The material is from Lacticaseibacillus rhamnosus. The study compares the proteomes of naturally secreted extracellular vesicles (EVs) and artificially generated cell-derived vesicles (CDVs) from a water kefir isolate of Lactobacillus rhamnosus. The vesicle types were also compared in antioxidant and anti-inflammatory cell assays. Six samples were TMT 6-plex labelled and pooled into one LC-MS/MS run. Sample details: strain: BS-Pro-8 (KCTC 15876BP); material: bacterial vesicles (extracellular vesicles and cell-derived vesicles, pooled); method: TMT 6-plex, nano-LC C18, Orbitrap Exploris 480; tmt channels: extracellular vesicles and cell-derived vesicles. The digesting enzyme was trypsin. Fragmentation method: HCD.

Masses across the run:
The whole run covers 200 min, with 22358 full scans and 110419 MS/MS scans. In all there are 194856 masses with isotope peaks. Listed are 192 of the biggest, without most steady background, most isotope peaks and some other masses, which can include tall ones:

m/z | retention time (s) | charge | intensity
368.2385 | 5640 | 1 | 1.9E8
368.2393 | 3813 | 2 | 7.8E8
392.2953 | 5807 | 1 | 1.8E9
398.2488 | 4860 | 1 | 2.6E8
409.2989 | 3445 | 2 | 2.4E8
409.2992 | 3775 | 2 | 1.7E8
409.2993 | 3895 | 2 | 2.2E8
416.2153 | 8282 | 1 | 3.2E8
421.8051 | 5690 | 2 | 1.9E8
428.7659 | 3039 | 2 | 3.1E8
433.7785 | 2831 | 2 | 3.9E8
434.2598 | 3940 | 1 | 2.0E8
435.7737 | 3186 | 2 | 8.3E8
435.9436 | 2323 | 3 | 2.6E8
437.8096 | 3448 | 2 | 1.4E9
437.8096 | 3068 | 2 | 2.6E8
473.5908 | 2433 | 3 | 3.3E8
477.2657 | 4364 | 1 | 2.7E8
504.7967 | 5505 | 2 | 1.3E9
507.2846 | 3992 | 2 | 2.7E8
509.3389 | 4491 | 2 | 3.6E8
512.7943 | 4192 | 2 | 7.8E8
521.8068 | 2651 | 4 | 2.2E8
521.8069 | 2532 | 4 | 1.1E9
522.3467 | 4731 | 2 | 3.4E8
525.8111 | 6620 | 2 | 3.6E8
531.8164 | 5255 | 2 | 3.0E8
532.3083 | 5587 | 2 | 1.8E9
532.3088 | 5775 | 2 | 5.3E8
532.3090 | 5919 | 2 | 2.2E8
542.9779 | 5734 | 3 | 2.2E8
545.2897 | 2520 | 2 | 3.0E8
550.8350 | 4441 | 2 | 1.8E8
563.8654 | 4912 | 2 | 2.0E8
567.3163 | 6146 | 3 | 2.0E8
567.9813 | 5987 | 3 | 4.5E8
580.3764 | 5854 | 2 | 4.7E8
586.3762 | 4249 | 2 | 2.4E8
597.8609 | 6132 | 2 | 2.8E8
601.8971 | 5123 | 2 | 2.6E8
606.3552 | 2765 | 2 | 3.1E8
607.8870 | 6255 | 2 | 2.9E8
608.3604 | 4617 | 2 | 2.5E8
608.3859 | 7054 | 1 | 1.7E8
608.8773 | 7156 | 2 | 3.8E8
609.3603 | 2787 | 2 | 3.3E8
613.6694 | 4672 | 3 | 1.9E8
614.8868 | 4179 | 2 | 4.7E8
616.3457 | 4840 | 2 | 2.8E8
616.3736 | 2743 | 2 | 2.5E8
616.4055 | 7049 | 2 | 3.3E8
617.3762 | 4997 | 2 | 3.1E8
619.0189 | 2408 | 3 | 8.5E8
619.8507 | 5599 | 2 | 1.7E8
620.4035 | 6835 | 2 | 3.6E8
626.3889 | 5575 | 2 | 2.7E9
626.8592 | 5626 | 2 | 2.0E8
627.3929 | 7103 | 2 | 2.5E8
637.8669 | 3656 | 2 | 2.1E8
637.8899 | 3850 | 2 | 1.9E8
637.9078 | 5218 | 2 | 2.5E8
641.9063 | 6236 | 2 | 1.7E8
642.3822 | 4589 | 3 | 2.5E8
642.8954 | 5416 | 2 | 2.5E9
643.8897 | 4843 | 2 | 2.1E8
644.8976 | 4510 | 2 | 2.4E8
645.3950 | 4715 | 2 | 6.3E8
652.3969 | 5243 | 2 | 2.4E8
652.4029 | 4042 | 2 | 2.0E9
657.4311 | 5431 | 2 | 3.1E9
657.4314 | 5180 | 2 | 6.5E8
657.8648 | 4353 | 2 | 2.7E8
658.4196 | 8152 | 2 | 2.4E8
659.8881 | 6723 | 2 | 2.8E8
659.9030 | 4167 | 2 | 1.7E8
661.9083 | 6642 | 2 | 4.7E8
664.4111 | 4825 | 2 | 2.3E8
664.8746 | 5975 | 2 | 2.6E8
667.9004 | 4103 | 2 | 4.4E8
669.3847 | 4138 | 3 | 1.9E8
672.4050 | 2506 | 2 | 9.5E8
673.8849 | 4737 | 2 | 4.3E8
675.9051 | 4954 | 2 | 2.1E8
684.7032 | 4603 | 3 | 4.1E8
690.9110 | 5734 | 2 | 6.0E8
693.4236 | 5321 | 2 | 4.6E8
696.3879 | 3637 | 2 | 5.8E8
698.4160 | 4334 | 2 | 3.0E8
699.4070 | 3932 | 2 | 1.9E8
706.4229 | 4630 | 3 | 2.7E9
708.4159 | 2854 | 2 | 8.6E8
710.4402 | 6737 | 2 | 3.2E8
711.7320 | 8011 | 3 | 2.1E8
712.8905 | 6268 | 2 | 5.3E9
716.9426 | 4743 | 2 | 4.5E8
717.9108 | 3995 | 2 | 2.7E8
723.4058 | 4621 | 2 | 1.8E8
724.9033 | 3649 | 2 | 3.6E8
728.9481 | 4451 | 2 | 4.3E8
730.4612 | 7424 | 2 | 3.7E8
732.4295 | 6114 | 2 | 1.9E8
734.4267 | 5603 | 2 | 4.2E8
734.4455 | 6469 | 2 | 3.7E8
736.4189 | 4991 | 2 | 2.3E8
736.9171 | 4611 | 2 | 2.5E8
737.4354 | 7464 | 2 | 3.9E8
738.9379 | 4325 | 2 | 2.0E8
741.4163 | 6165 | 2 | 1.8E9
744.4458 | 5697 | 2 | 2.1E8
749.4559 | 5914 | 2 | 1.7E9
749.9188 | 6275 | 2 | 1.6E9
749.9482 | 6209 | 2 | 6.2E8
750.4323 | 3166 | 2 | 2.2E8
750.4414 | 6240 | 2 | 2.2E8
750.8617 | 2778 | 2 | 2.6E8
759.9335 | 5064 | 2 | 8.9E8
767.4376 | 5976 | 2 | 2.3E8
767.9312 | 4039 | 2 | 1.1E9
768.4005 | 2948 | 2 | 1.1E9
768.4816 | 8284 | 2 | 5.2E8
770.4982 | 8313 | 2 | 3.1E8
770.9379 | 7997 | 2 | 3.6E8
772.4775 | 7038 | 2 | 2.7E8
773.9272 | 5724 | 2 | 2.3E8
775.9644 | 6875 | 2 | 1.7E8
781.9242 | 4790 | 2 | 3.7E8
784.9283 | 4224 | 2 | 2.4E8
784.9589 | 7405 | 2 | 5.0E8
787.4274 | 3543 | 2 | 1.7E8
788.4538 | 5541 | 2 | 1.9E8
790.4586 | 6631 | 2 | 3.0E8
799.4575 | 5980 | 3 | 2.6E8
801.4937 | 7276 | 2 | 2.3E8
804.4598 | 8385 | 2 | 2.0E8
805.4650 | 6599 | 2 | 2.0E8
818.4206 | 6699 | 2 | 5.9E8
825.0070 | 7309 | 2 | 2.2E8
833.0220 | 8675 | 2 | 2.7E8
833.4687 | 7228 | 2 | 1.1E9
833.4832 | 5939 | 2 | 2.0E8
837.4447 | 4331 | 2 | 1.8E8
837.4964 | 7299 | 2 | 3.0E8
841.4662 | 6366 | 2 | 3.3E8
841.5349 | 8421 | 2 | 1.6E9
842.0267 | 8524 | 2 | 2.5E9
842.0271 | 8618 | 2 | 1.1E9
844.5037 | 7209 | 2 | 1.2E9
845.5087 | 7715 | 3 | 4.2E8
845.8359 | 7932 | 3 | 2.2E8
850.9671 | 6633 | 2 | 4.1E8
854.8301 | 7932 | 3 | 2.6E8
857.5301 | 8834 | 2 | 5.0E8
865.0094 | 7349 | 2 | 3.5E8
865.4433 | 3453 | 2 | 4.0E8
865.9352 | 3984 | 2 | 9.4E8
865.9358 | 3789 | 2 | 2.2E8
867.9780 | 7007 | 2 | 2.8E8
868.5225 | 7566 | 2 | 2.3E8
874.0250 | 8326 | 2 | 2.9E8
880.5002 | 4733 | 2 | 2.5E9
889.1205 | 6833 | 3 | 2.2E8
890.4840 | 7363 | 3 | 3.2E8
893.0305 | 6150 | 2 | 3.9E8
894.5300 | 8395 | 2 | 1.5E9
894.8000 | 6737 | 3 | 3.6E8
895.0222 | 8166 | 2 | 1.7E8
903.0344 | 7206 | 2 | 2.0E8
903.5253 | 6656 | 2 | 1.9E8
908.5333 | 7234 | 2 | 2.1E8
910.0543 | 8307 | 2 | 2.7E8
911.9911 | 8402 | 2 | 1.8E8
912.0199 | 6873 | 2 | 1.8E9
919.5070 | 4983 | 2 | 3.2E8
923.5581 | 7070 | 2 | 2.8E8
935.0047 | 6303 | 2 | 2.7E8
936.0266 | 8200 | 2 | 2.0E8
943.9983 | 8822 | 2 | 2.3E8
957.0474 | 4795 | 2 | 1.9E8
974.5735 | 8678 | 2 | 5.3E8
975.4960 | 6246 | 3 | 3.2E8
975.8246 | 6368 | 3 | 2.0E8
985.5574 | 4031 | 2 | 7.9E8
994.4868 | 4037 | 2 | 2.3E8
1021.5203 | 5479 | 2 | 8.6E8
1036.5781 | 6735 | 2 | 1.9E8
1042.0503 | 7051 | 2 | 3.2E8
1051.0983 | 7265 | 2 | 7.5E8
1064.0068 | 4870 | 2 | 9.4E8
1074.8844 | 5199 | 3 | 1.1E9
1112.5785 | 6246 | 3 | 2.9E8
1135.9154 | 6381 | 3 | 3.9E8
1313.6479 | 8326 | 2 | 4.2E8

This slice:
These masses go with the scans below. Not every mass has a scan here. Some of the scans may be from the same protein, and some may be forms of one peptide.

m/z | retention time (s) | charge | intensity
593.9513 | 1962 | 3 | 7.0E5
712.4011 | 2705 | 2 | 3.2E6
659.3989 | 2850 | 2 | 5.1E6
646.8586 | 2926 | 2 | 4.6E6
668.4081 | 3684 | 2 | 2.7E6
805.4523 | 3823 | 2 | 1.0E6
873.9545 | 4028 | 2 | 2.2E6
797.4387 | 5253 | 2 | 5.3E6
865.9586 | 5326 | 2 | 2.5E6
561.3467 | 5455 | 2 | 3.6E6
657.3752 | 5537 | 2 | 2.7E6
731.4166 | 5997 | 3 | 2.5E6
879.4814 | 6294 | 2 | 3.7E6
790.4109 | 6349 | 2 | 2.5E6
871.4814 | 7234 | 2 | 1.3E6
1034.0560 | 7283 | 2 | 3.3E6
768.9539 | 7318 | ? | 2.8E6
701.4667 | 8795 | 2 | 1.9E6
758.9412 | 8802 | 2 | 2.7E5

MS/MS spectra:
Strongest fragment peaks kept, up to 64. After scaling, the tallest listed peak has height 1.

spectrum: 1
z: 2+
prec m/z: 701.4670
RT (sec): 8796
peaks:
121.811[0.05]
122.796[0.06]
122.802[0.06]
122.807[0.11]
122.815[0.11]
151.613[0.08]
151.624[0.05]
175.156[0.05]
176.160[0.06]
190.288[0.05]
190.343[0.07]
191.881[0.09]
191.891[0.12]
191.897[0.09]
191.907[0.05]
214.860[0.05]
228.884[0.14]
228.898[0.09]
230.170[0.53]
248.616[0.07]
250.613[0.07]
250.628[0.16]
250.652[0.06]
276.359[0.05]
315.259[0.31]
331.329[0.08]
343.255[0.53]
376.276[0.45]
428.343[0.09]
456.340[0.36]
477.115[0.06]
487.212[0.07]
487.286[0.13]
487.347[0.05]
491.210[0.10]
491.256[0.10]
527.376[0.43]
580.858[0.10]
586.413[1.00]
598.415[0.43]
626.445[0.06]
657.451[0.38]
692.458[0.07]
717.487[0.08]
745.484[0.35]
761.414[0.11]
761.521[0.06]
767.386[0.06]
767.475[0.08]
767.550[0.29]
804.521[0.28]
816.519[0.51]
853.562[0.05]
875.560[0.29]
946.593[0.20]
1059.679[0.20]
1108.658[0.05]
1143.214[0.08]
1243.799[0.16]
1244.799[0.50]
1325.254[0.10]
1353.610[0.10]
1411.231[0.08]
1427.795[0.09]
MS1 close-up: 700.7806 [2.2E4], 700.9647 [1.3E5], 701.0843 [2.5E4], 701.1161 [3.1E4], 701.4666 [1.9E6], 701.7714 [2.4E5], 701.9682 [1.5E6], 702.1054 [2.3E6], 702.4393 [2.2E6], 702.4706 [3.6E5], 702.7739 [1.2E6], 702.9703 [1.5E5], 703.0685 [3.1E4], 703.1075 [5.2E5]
Candidate: [+229.1629]-LLAAFAPIK[+229.1629]
Confidence: confident
Other possibilities: nothing close
Protein: ATP-dependent DNA helicase (BWR10_04920, A0AAX0K2H8)
Fragment matches: 230.170 -> cleaved tag, 315.259 -> a1, 343.255 -> b1, 376.276 -> y1, 428.343 -> a2, 456.340 -> b2, 527.376 -> b3, 586.413 -> y3, 598.415 -> b4, 657.451 -> y4, 692.458 -> prec-H2O++, 717.487 -> a5, 745.484 -> b5, 804.521 -> y5, 816.519 -> b6, 875.560 -> y6, 946.593 -> y7, 1059.679 -> y8

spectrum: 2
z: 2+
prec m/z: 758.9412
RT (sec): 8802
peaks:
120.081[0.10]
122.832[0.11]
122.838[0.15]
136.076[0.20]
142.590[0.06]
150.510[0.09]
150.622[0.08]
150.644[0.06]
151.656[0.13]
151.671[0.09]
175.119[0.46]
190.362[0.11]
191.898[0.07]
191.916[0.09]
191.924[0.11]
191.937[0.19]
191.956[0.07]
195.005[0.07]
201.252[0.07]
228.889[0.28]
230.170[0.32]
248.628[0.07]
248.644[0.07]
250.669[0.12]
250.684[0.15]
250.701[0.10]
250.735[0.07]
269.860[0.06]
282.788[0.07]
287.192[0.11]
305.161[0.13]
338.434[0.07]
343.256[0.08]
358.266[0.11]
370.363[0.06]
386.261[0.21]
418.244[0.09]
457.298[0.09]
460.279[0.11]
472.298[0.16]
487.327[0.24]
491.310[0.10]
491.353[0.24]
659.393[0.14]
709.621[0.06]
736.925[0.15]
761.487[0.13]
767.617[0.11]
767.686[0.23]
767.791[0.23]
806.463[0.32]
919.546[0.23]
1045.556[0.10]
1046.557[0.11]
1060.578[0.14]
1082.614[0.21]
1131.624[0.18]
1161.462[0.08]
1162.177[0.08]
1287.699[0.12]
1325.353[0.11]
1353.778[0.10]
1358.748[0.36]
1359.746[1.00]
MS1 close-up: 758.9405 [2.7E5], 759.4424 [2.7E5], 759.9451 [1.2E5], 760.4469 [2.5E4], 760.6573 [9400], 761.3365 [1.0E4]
Candidate: [+229.1629]-GVATTFIYIFR
Confidence: confident
Other possibilities: nothing close
Protein: Glutamine ABC transporter substrate-binding protein (BWR10_14045, A0AAP7FVW8)
Fragment matches: 120.081 -> imm. F, 136.076 -> imm. Y, 175.119 -> y1, 230.170 -> cleaved tag, 287.192 -> b1, 305.161 -> y2-NH3, 358.266 -> a2, 386.261 -> b2, 418.244 -> y3-NH3, 457.298 -> b3, 659.393 -> b5, 806.463 -> b6, 919.546 -> b7, 1060.578 -> y8, 1082.614 -> b8, 1131.624 -> y9

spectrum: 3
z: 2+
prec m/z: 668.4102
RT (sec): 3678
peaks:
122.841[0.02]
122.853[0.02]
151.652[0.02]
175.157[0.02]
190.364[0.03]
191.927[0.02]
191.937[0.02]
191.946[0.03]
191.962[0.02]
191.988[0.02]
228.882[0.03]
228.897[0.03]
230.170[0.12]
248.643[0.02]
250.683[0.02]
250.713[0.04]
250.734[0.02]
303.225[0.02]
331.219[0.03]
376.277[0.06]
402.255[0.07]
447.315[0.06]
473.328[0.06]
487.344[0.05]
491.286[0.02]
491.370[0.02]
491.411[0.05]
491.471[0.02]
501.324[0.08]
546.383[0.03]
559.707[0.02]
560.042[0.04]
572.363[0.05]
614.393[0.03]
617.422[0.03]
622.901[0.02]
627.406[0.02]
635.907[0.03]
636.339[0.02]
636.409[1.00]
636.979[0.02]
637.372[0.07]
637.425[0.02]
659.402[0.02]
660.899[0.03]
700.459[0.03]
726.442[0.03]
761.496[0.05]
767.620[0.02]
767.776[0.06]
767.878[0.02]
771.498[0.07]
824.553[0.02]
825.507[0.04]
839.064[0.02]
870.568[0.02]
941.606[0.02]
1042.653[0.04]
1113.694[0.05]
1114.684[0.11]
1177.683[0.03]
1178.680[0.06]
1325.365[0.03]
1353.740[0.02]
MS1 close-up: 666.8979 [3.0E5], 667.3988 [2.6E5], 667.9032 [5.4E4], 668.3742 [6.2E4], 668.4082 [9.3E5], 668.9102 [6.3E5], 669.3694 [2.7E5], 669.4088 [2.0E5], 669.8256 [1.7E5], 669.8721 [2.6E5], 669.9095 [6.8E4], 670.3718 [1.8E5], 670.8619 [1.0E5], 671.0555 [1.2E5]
Candidate: [+229.1629]-TAVAM[+15.9949]AVAK[+229.1629]
Confidence: confident
Other possibilities: nothing close
Protein: Glutamine ABC transporter substrate-binding protein (BWR10_14045, A0AAP7FVW8)
Fragment matches: 230.170 -> cleaved tag, 303.225 -> a1, 331.219 -> b1, 376.277 -> y1, 402.255 -> b2, 447.315 -> y2, 473.328 -> a3, 501.324 -> b3, 546.383 -> y3, 572.363 -> b4, 617.422 -> y4, 636.409 -> prec-CH4SO++, 659.402 -> prec-H2O++, 700.459 -> y5-CH4SO, 726.442 -> b6-CH4SO, 771.498 -> y6-CH4SO, 825.507 -> b7-CH4SO, 870.568 -> y7-CH4SO, 941.606 -> y8-CH4SO

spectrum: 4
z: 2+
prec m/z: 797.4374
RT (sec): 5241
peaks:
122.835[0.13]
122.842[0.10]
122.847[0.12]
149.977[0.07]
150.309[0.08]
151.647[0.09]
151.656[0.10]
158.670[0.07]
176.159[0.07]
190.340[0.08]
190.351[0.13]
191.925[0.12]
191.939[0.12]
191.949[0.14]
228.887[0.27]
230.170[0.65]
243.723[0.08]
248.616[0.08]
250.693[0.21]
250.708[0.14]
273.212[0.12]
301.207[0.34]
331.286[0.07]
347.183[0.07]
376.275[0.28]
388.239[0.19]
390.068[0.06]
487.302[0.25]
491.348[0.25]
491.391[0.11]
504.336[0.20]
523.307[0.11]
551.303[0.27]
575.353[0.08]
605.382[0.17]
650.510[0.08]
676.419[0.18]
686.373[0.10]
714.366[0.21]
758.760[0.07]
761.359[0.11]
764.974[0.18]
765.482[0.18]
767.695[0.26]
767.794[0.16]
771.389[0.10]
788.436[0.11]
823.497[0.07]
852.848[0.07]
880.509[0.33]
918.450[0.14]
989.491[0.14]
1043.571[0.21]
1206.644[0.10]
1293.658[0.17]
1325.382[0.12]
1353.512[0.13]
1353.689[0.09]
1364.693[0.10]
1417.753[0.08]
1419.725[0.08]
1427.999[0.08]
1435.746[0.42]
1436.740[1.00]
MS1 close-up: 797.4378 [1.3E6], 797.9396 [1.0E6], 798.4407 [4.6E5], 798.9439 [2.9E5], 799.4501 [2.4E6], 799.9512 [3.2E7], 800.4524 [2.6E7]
Candidate: [+229.1629]-ASYYGFATQK[+229.1629]
Confidence: confident
Other possibilities: nothing close
Protein: Glutamine ABC transporter substrate-binding protein (BWR10_14045, A0AAP7FVW8)
Fragment matches: 230.170 -> cleaved tag, 273.212 -> a1, 301.207 -> b1, 376.275 -> y1, 388.239 -> b2, 504.336 -> y2, 523.307 -> a3, 551.303 -> b3, 605.382 -> y3, 676.419 -> y4, 686.373 -> a4, 714.366 -> b4, 771.389 -> b5, 788.436 -> prec-H2O++, 880.509 -> y6, 918.450 -> b6, 989.491 -> b7, 1043.571 -> y7, 1206.644 -> y8, 1293.658 -> y9

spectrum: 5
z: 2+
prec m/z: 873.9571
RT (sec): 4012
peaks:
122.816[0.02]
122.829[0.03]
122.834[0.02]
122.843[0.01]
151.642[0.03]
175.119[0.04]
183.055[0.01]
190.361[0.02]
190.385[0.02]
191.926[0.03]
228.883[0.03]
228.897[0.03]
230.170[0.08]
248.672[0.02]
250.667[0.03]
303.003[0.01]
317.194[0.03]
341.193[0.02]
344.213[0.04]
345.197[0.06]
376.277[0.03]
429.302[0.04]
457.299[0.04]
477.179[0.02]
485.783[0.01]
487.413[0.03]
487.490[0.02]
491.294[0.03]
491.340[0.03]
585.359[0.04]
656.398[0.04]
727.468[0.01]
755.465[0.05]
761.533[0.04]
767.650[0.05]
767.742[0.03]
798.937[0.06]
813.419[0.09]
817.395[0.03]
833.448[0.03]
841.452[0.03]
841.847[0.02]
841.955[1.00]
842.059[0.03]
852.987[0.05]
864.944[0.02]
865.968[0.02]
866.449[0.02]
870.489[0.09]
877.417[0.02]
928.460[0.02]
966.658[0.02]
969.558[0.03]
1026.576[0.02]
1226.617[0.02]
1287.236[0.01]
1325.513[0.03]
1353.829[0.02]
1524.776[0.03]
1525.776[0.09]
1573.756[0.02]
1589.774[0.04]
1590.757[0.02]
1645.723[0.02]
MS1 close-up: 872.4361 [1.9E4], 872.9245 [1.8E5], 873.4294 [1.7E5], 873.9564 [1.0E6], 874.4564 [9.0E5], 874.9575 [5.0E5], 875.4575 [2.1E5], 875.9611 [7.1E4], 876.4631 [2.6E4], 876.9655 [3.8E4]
Candidate: [+229.1629]-GGIQAVDVGQM[+15.9949]EAAR
Confidence: confident
Other possibilities: nothing close
Protein: Glutamine ABC transporter substrate-binding protein (BWR10_14045, A0AAP7FVW8)
Fragment matches: 175.119 -> y1, 230.170 -> cleaved tag, 317.194 -> y3, 344.213 -> b2, 429.302 -> a3, 457.299 -> b3, 585.359 -> b4, 656.398 -> b5, 727.468 -> a6, 755.465 -> b6, 813.419 -> y8-CH4SO, 841.955 -> prec-CH4SO++, 864.944 -> prec-H2O++, 870.489 -> b7, 877.417 -> y8, 969.558 -> b8, 1026.576 -> b9, 1226.617 -> y12-CH4SO

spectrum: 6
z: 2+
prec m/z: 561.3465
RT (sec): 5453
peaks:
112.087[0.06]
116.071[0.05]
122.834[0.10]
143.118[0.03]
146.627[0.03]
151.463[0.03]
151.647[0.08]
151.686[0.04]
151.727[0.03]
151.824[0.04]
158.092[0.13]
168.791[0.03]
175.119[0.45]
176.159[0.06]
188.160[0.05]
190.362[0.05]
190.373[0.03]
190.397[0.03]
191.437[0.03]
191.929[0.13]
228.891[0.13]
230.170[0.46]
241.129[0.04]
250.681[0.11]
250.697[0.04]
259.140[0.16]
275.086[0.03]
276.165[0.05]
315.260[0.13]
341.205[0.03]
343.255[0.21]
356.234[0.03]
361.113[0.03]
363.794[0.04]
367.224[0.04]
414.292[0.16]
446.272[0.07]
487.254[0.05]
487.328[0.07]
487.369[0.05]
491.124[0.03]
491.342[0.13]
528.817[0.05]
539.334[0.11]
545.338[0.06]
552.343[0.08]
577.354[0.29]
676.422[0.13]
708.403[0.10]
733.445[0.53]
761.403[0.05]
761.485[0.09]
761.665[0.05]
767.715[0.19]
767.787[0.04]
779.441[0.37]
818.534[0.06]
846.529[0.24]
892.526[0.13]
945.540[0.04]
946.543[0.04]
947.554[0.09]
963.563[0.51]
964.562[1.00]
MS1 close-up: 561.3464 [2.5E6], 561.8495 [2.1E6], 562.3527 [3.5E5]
Candidate: [+229.1629]-LAYVGITR
Confidence: confident
Other possibilities: nothing close
Protein: ATP-dependent DNA helicase (BWR10_04920, A0AAX0K2H8)
Fragment matches: 112.087 -> imm. R-NH3, 158.092 -> y1-NH3, 175.119 -> y1, 230.170 -> cleaved tag, 259.140 -> y2-NH3, 276.165 -> y2, 315.260 -> a1, 343.255 -> b1, 414.292 -> b2, 446.272 -> y4, 545.338 -> y5, 552.343 -> prec-H2O++, 577.354 -> b3, 676.422 -> b4, 708.403 -> y6, 733.445 -> b5, 779.441 -> y7, 818.534 -> a6, 846.529 -> b6

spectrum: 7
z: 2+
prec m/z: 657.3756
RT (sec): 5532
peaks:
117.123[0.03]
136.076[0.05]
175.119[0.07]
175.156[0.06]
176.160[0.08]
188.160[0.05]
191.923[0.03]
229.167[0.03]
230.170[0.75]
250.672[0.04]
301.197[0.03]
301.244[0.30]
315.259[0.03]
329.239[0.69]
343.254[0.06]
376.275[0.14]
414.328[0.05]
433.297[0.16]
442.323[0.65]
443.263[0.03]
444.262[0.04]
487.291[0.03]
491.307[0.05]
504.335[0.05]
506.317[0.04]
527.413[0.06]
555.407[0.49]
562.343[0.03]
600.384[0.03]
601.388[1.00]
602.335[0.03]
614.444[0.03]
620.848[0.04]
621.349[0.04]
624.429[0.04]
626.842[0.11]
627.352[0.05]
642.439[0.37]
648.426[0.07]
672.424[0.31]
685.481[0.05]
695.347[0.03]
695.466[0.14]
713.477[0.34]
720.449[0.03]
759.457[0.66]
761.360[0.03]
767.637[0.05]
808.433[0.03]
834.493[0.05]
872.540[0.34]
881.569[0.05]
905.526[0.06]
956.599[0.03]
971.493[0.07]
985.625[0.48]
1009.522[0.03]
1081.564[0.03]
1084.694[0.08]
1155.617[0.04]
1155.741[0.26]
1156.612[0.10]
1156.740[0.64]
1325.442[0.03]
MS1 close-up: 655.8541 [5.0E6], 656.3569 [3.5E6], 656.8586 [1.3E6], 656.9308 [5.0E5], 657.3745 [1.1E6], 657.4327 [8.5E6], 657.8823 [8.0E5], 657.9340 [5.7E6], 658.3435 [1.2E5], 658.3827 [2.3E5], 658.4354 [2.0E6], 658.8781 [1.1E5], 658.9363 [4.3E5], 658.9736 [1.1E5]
Candidate: [+229.1629]-LYLTNAYAR
Confidence: confident
Other possibilities: nothing close
Protein: ATP-dependent DNA helicase (BWR10_04920, A0AAX0K2H8)
Fragment matches: 136.076 -> imm. Y, 175.119 -> y1, 230.170 -> cleaved tag, 315.259 -> a1, 343.254 -> b1, 506.317 -> b2, 601.388 -> b3-H2O, 695.347 -> y6, 720.449 -> b4, 808.433 -> y7, 834.493 -> b5, 905.526 -> b6, 971.493 -> y8
Looks chimeric with: [+229.1629]-VLISAPAGK[+229.1629]/2 at m/z 657.43, with 376.275 -> y1, 433.297 -> y2, 442.323 -> b2, 504.335 -> y3, 555.407 -> b3, 642.439 -> b4, 672.424 -> y5, 713.477 -> b5, 759.457 -> y6, 872.540 -> y7, 881.569 -> b7, 985.625 -> y8

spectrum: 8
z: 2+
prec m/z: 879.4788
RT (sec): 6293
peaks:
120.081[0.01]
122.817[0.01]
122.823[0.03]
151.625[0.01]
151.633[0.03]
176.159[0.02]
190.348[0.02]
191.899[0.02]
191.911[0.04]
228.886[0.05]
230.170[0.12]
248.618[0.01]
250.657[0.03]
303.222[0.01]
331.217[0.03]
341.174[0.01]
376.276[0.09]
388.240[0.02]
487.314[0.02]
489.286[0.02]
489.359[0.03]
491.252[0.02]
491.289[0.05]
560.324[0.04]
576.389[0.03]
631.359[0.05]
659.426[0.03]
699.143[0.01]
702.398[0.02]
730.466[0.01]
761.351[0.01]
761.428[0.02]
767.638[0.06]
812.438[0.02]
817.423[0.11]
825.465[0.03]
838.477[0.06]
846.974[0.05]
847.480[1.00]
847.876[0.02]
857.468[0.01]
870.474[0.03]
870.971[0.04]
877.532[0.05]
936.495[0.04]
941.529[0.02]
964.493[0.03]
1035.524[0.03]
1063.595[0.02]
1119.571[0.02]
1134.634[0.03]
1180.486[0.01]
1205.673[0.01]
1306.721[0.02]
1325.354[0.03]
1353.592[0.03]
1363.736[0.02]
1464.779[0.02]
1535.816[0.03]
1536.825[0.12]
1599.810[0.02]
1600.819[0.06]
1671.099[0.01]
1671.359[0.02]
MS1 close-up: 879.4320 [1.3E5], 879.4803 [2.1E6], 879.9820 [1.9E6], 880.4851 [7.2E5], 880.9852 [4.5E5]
Candidate: [+229.1629]-TGTAAADFAM[+15.9949]SLK[+229.1629]
Confidence: confident
Other possibilities: nothing close
Protein: Glutamine ABC transporter substrate-binding protein (BWR10_14045, A0AAP7FVW8)
Fragment matches: 120.081 -> imm. F, 230.170 -> cleaved tag, 303.222 -> a1, 331.217 -> b1, 376.276 -> y1, 388.240 -> b2, 489.286 -> b3, 489.359 -> y2, 560.324 -> b4, 576.389 -> y3, 631.359 -> b5, 659.426 -> y4-CH4SO, 702.398 -> b6, 730.466 -> y5-CH4SO, 817.423 -> b7, 847.480 -> prec-CH4SO++, 870.474 -> prec-H2O++, 870.971 -> prec-NH3++, 877.532 -> y6-CH4SO, 936.495 -> a8, 941.529 -> y6, 964.493 -> b8, 1035.524 -> b9, 1063.595 -> y8-CH4SO, 1134.634 -> y9-CH4SO, 1205.673 -> y10-CH4SO, 1306.721 -> y11-CH4SO, 1363.736 -> y12-CH4SO

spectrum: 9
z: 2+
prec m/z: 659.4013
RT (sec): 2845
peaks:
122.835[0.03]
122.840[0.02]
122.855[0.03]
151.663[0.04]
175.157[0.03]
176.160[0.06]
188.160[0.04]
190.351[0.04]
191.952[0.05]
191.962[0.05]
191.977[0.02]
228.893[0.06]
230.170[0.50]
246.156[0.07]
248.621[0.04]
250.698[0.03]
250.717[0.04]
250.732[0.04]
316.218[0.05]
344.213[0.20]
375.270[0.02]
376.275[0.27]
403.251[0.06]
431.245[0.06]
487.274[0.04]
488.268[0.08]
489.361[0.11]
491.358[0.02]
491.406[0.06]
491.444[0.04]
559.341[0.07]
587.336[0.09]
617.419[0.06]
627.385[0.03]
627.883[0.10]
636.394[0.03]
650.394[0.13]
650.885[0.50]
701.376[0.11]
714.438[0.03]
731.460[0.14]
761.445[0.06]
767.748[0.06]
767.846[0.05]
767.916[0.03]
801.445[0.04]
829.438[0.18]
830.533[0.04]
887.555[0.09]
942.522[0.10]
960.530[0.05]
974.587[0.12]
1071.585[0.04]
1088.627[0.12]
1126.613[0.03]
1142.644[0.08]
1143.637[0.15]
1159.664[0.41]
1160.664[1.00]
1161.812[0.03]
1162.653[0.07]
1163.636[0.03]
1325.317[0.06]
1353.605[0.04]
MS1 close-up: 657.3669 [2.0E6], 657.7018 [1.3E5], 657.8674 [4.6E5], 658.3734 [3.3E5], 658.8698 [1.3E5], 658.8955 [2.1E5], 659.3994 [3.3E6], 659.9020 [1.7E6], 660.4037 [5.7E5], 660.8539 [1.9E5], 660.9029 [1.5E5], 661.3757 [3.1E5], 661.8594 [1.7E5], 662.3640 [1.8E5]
Candidate: [+229.1629]-NSGVNQLK[+229.1629]
Confidence: confident
Other possibilities: nothing close
Protein: Glutamine ABC transporter substrate-binding protein (BWR10_14045, A0AAP7FVW8)
Fragment matches: 230.170 -> cleaved tag, 316.218 -> a1, 344.213 -> b1, 376.275 -> y1, 403.251 -> a2, 431.245 -> b2, 488.268 -> b3, 489.361 -> y2, 559.341 -> a4, 587.336 -> b4, 617.419 -> y3, 650.394 -> prec-H2O++, 650.885 -> prec-NH3++, 701.376 -> b5, 714.438 -> y4-NH3, 731.460 -> y4, 801.445 -> a6, 829.438 -> b6, 830.533 -> y5, 887.555 -> y6, 942.522 -> b7, 974.587 -> y7

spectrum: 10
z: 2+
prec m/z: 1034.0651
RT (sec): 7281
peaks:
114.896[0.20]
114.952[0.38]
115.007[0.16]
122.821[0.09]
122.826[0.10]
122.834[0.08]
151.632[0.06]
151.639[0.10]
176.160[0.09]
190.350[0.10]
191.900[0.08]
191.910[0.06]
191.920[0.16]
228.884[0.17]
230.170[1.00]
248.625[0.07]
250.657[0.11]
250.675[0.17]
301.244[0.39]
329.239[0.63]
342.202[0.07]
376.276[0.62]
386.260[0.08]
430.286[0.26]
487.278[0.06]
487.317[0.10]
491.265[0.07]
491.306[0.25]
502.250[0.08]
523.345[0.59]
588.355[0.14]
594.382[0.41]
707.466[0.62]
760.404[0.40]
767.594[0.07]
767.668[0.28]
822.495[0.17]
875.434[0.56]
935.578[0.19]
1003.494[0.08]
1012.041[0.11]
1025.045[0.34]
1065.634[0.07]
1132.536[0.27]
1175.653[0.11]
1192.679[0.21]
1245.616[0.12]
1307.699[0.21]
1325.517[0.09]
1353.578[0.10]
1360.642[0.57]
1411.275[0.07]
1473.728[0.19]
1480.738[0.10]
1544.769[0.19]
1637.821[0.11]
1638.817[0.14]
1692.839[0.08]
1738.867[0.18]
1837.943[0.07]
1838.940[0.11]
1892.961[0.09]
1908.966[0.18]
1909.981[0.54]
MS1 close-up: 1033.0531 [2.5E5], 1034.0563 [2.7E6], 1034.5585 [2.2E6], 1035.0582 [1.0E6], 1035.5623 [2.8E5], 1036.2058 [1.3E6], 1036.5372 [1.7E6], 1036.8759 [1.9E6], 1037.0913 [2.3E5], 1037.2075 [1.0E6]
Candidate: [+229.1629]-VTGTGDDQELDIAFK[+229.1629]
Confidence: fairly confident
Other possibilities: nothing close
Protein: ATP-dependent DNA helicase (BWR10_04920, A0AAX0K2H8)
Fragment matches: 230.170 -> cleaved tag, 301.244 -> a1, 329.239 -> b1, 342.202 -> LDI internal, 376.276 -> y1, 430.286 -> b2, 523.345 -> y2, 588.355 -> b4, 594.382 -> y3, 707.466 -> y4, 760.404 -> b6, 822.495 -> y5, 875.434 -> b7, 935.578 -> y6, 1003.494 -> b8, 1025.045 -> prec-H2O++, 1132.536 -> b9, 1175.653 -> y8-NH3, 1192.679 -> y8, 1245.616 -> b10, 1307.699 -> y9, 1360.642 -> b11, 1473.728 -> b12, 1544.769 -> b13, 1637.821 -> y13, 1638.817 -> y13 isotope, 1738.867 -> y14

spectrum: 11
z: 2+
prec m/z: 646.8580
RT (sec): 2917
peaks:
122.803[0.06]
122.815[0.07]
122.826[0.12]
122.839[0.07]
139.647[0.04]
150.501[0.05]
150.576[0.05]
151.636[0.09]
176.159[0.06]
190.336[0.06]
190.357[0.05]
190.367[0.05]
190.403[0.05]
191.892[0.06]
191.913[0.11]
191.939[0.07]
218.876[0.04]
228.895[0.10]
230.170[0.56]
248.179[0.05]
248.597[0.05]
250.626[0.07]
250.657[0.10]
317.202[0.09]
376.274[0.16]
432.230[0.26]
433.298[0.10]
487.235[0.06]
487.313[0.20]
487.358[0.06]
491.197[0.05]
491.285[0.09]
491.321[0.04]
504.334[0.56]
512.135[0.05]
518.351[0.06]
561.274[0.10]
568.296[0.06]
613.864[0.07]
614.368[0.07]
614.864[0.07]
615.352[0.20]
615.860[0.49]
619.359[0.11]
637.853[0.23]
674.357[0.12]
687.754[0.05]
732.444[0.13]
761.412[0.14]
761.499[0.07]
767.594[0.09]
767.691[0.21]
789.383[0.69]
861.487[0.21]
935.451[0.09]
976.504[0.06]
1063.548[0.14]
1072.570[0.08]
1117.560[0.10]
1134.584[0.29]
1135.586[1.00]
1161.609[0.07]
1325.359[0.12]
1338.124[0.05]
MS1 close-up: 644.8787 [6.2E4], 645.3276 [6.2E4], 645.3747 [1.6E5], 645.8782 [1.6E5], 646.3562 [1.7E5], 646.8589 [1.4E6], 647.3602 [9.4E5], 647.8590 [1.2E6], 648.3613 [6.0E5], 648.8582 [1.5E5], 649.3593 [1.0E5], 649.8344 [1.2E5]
Candidate: [+229.1629]-SDELDQK[+229.1629]
Confidence: confident
Other possibilities: nothing close
Protein: Glutamine ABC transporter substrate-binding protein (BWR10_14045, A0AAP7FVW8)
Fragment matches: 230.170 -> cleaved tag, 317.202 -> b1, 376.274 -> y1, 432.230 -> b2, 504.334 -> y2, 561.274 -> b3, 619.359 -> y3, 637.853 -> prec-H2O++, 674.357 -> b4, 732.444 -> y4, 789.383 -> b5, 861.487 -> y5

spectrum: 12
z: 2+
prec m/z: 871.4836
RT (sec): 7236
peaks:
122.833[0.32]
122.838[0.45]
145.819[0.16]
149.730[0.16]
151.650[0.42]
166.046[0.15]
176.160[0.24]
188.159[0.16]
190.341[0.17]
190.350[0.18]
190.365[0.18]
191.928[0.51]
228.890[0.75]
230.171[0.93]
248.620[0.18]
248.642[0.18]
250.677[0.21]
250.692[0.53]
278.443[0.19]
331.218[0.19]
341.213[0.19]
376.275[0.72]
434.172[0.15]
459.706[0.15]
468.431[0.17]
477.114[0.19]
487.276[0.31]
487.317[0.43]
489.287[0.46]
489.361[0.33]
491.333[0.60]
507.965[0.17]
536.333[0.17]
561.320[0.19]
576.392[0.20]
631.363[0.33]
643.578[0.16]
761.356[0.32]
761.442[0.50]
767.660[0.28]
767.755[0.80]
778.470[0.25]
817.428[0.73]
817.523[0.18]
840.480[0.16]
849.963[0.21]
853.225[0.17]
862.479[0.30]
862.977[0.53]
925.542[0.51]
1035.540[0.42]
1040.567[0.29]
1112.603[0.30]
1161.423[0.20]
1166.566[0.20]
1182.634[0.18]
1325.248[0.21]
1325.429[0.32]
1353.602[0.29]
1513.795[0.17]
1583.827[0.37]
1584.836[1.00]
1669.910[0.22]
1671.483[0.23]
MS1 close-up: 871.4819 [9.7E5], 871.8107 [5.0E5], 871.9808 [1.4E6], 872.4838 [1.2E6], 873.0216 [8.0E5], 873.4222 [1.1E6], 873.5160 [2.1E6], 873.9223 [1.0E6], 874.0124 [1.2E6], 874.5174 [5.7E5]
Relative to scan 8, this peptide measures about 15.99 Da lighter. Shared peaks include that scan's b1, b3, b5, b7, b9, y1, y2 and y3. Shifted by that mass: that scan's y6 to 925.542.
Candidate: [+229.1629]-TGTAAADFAMSLK[+229.1629]
Confidence: confident
Other possibilities: nothing close
Protein: Glutamine ABC transporter substrate-binding protein (BWR10_14045, A0AAP7FVW8)
Fragment matches: 230.171 -> cleaved tag, 331.218 -> b1, 376.275 -> y1, 489.287 -> b3, 489.361 -> y2, 576.392 -> y3, 631.363 -> b5, 761.442 -> y5-NH3, 778.470 -> y5, 817.428 -> b7, 862.479 -> prec-H2O++, 862.977 -> prec-NH3++, 925.542 -> y6, 1035.540 -> b9, 1040.567 -> y7, 1166.566 -> b10, 1182.634 -> y9

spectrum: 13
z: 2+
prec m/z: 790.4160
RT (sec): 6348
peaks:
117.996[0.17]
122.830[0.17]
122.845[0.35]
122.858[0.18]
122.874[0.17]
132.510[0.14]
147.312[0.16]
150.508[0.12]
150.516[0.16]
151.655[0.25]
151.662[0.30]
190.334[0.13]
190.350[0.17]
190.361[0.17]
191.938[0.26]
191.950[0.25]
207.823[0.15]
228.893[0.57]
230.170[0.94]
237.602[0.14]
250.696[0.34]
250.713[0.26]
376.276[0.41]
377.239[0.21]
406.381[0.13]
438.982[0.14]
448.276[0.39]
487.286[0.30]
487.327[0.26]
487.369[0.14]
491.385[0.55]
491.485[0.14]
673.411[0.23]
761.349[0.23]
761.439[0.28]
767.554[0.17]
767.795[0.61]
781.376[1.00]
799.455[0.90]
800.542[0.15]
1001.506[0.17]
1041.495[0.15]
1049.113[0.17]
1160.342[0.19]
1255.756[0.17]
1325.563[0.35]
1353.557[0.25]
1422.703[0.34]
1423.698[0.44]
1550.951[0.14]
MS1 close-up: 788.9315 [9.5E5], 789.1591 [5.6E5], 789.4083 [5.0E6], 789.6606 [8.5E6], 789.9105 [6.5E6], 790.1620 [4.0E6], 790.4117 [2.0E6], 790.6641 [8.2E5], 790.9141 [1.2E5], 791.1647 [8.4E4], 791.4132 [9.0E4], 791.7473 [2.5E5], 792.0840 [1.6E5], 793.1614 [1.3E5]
Candidate: [+229.1629]-FAMSDPYYK[+229.1629]
Confidence: confident
Other possibilities: nothing close
Protein: Glutamine ABC transporter substrate-binding protein (BWR10_14045, A0AAP7FVW8)
Fragment matches: 230.170 -> cleaved tag, 376.276 -> y1, 377.239 -> b1, 448.276 -> b2, 781.376 -> b5, 799.455 -> y4, 1001.506 -> y6, 1041.495 -> b7

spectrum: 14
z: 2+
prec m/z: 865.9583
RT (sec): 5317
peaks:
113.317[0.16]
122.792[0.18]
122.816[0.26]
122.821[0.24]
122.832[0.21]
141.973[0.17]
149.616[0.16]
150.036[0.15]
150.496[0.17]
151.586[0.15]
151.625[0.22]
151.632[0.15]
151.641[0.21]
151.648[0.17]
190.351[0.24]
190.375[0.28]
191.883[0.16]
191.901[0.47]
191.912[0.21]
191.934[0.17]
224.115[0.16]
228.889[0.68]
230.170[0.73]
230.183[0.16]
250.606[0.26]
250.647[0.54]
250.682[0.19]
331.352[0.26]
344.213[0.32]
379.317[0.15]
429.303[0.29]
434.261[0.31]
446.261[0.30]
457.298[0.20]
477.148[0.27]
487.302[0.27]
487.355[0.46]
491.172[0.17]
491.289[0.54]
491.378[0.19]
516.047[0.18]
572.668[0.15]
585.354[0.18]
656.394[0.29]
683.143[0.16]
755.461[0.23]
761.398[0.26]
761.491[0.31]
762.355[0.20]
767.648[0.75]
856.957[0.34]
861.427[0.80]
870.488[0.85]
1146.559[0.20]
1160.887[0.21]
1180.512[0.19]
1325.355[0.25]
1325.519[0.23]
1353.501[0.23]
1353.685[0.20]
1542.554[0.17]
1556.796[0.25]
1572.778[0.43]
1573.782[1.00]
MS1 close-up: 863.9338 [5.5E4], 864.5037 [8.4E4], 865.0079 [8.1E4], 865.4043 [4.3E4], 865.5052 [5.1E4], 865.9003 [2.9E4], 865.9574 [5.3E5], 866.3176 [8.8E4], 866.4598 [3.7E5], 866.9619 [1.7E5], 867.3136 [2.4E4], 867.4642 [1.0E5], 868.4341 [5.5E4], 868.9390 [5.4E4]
Relative to scan 5, the neutral mass is about 16.00 Da lighter. The peaks in common include scan 5's b2, b3, b4, b5, b6 and b7. Moved by the same mass: that scan's y8 to 861.427.
Candidate: [+229.1629]-GGIQAVDVGQMEAAR
Confidence: confident
Other possibilities: nothing close
Protein: Glutamine ABC transporter substrate-binding protein (BWR10_14045, A0AAP7FVW8)
Fragment matches: 230.170 -> cleaved tag, 344.213 -> b2, 429.303 -> a3, 457.298 -> b3, 585.354 -> b4, 656.394 -> b5, 755.461 -> b6, 762.355 -> y7, 856.957 -> prec-H2O++, 861.427 -> y8, 870.488 -> b7, 1146.559 -> y11, 1556.796 -> b14

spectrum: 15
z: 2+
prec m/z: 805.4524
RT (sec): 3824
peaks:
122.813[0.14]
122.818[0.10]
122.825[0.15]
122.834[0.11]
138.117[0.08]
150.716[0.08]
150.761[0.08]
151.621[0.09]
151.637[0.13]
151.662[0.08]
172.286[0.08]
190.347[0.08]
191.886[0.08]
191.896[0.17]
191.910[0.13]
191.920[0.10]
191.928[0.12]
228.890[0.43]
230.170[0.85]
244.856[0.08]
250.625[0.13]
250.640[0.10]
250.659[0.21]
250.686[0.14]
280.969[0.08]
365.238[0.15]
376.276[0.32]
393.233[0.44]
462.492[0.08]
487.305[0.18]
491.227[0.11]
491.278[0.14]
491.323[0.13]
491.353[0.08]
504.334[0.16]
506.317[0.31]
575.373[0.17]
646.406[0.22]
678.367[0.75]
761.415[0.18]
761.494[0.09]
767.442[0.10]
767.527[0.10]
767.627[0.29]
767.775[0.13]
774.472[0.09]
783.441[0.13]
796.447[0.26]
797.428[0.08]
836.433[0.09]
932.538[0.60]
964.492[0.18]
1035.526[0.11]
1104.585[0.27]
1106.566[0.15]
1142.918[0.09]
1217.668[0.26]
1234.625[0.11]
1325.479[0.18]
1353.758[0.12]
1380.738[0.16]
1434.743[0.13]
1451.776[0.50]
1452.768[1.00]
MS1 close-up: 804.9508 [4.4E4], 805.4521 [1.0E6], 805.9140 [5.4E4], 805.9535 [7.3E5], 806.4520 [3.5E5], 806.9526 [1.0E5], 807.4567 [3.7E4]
Candidate: [+229.1629]-YLGN[+0.9840]GTQAAQK[+229.1629]
Confidence: confident
Other possibilities: nothing close
Protein: Glutamine ABC transporter substrate-binding protein (BWR10_14045, A0AAP7FVW8)
Fragment matches: 230.170 -> cleaved tag, 365.238 -> a1, 376.276 -> y1, 393.233 -> b1, 487.305 -> y2-NH3, 504.334 -> y2, 506.317 -> b2, 575.373 -> y3, 646.406 -> y4, 678.367 -> b4, 774.472 -> y5, 796.447 -> prec-H2O++, 836.433 -> b6, 932.538 -> y7, 964.492 -> b7, 1035.526 -> b8, 1104.585 -> y9, 1106.566 -> b9, 1217.668 -> y10, 1234.625 -> b10

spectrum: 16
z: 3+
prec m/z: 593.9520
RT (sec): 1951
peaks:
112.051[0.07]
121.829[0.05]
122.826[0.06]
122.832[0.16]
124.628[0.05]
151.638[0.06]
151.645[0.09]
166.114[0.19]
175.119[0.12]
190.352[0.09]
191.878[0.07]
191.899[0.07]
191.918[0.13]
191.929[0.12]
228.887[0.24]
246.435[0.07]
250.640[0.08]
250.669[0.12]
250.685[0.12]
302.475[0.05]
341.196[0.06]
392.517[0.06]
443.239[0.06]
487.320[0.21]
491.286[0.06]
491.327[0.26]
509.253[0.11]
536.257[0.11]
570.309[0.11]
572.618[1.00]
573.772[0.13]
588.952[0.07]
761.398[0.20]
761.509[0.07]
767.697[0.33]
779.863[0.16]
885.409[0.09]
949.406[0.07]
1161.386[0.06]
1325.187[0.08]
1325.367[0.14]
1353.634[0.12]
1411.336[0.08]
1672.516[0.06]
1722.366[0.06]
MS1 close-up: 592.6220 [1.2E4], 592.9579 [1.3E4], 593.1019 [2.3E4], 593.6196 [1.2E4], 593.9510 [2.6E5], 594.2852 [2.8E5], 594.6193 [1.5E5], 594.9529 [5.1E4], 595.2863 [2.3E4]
Candidate: [+229.1629]-AAM[+15.9949]DEGELEEERR
Confidence: fairly confident
Other possibilities: nothing close
Protein: ATP-dependent DNA helicase (BWR10_04920, A0AAX0K2H8)
Fragment matches: 166.114 -> y2++, 175.119 -> y1, 443.239 -> y3-NH3, 491.286 -> a3, 509.253 -> y8++, 570.309 -> b4-CH4SO, 572.618 -> prec-CH4SO+++, 573.772 -> y9++, 885.409 -> b7-CH4SO, 949.406 -> b7

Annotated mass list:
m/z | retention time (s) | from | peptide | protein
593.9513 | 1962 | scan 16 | [+229.1629]-AAM[+15.9949]DEGELEEERR | ATP-dependent DNA helicase (A0AAX0K2H8)
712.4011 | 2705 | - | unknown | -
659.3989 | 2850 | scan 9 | [+229.1629]-NSGVNQLK[+229.1629] | Glutamine ABC transporter substrate-binding protein (A0AAP7FVW8)
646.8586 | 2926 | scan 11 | [+229.1629]-SDELDQK[+229.1629] | Glutamine ABC transporter substrate-binding protein (A0AAP7FVW8)
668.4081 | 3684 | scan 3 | [+229.1629]-TAVAM[+15.9949]AVAK[+229.1629] | Glutamine ABC transporter substrate-binding protein (A0AAP7FVW8)
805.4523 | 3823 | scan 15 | [+229.1629]-YLGN[+0.9840]GTQAAQK[+229.1629] | Glutamine ABC transporter substrate-binding protein (A0AAP7FVW8)
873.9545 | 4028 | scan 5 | [+229.1629]-GGIQAVDVGQM[+15.9949]EAAR | Glutamine ABC transporter substrate-binding protein (A0AAP7FVW8)
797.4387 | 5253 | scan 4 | [+229.1629]-ASYYGFATQK[+229.1629] | Glutamine ABC transporter substrate-binding protein (A0AAP7FVW8)
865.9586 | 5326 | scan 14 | [+229.1629]-GGIQAVDVGQMEAAR | Glutamine ABC transporter substrate-binding protein (A0AAP7FVW8)
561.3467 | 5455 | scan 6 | [+229.1629]-LAYVGITR | ATP-dependent DNA helicase (A0AAX0K2H8)
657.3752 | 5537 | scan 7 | [+229.1629]-LYLTNAYAR | ATP-dependent DNA helicase (A0AAX0K2H8)
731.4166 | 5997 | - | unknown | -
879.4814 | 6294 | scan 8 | [+229.1629]-TGTAAADFAM[+15.9949]SLK[+229.1629] | Glutamine ABC transporter substrate-binding protein (A0AAP7FVW8)
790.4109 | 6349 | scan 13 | [+229.1629]-FAMSDPYYK[+229.1629] | Glutamine ABC transporter substrate-binding protein (A0AAP7FVW8)
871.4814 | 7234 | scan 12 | [+229.1629]-TGTAAADFAMSLK[+229.1629] | Glutamine ABC transporter substrate-binding protein (A0AAP7FVW8)
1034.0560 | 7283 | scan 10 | [+229.1629]-VTGTGDDQELDIAFK[+229.1629] | ATP-dependent DNA helicase (A0AAX0K2H8)
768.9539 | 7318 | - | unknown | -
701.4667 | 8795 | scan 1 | [+229.1629]-LLAAFAPIK[+229.1629] | ATP-dependent DNA helicase (A0AAX0K2H8)
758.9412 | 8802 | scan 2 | [+229.1629]-GVATTFIYIFR | Glutamine ABC transporter substrate-binding protein (A0AAP7FVW8)

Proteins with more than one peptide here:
- Scans 1, 6, 7, 10 and 16: 5 peptides of ATP-dependent DNA helicase (BWR10_04920, A0AAX0K2H8). These scans cover residues 590-610, 615-623, 717-731 and 738-746 of its 750 residues.
- Scans 2, 3, 4, 5, 8, 9, 11, 12, 13, 14 and 15: 9 peptides of Glutamine ABC transporter substrate-binding protein (BWR10_14045, A0AAP7FVW8). These scans cover residues 109-134, 145-157, 211-220, 223-229, 250-260, 322-332 and 379-393 of its 486 residues.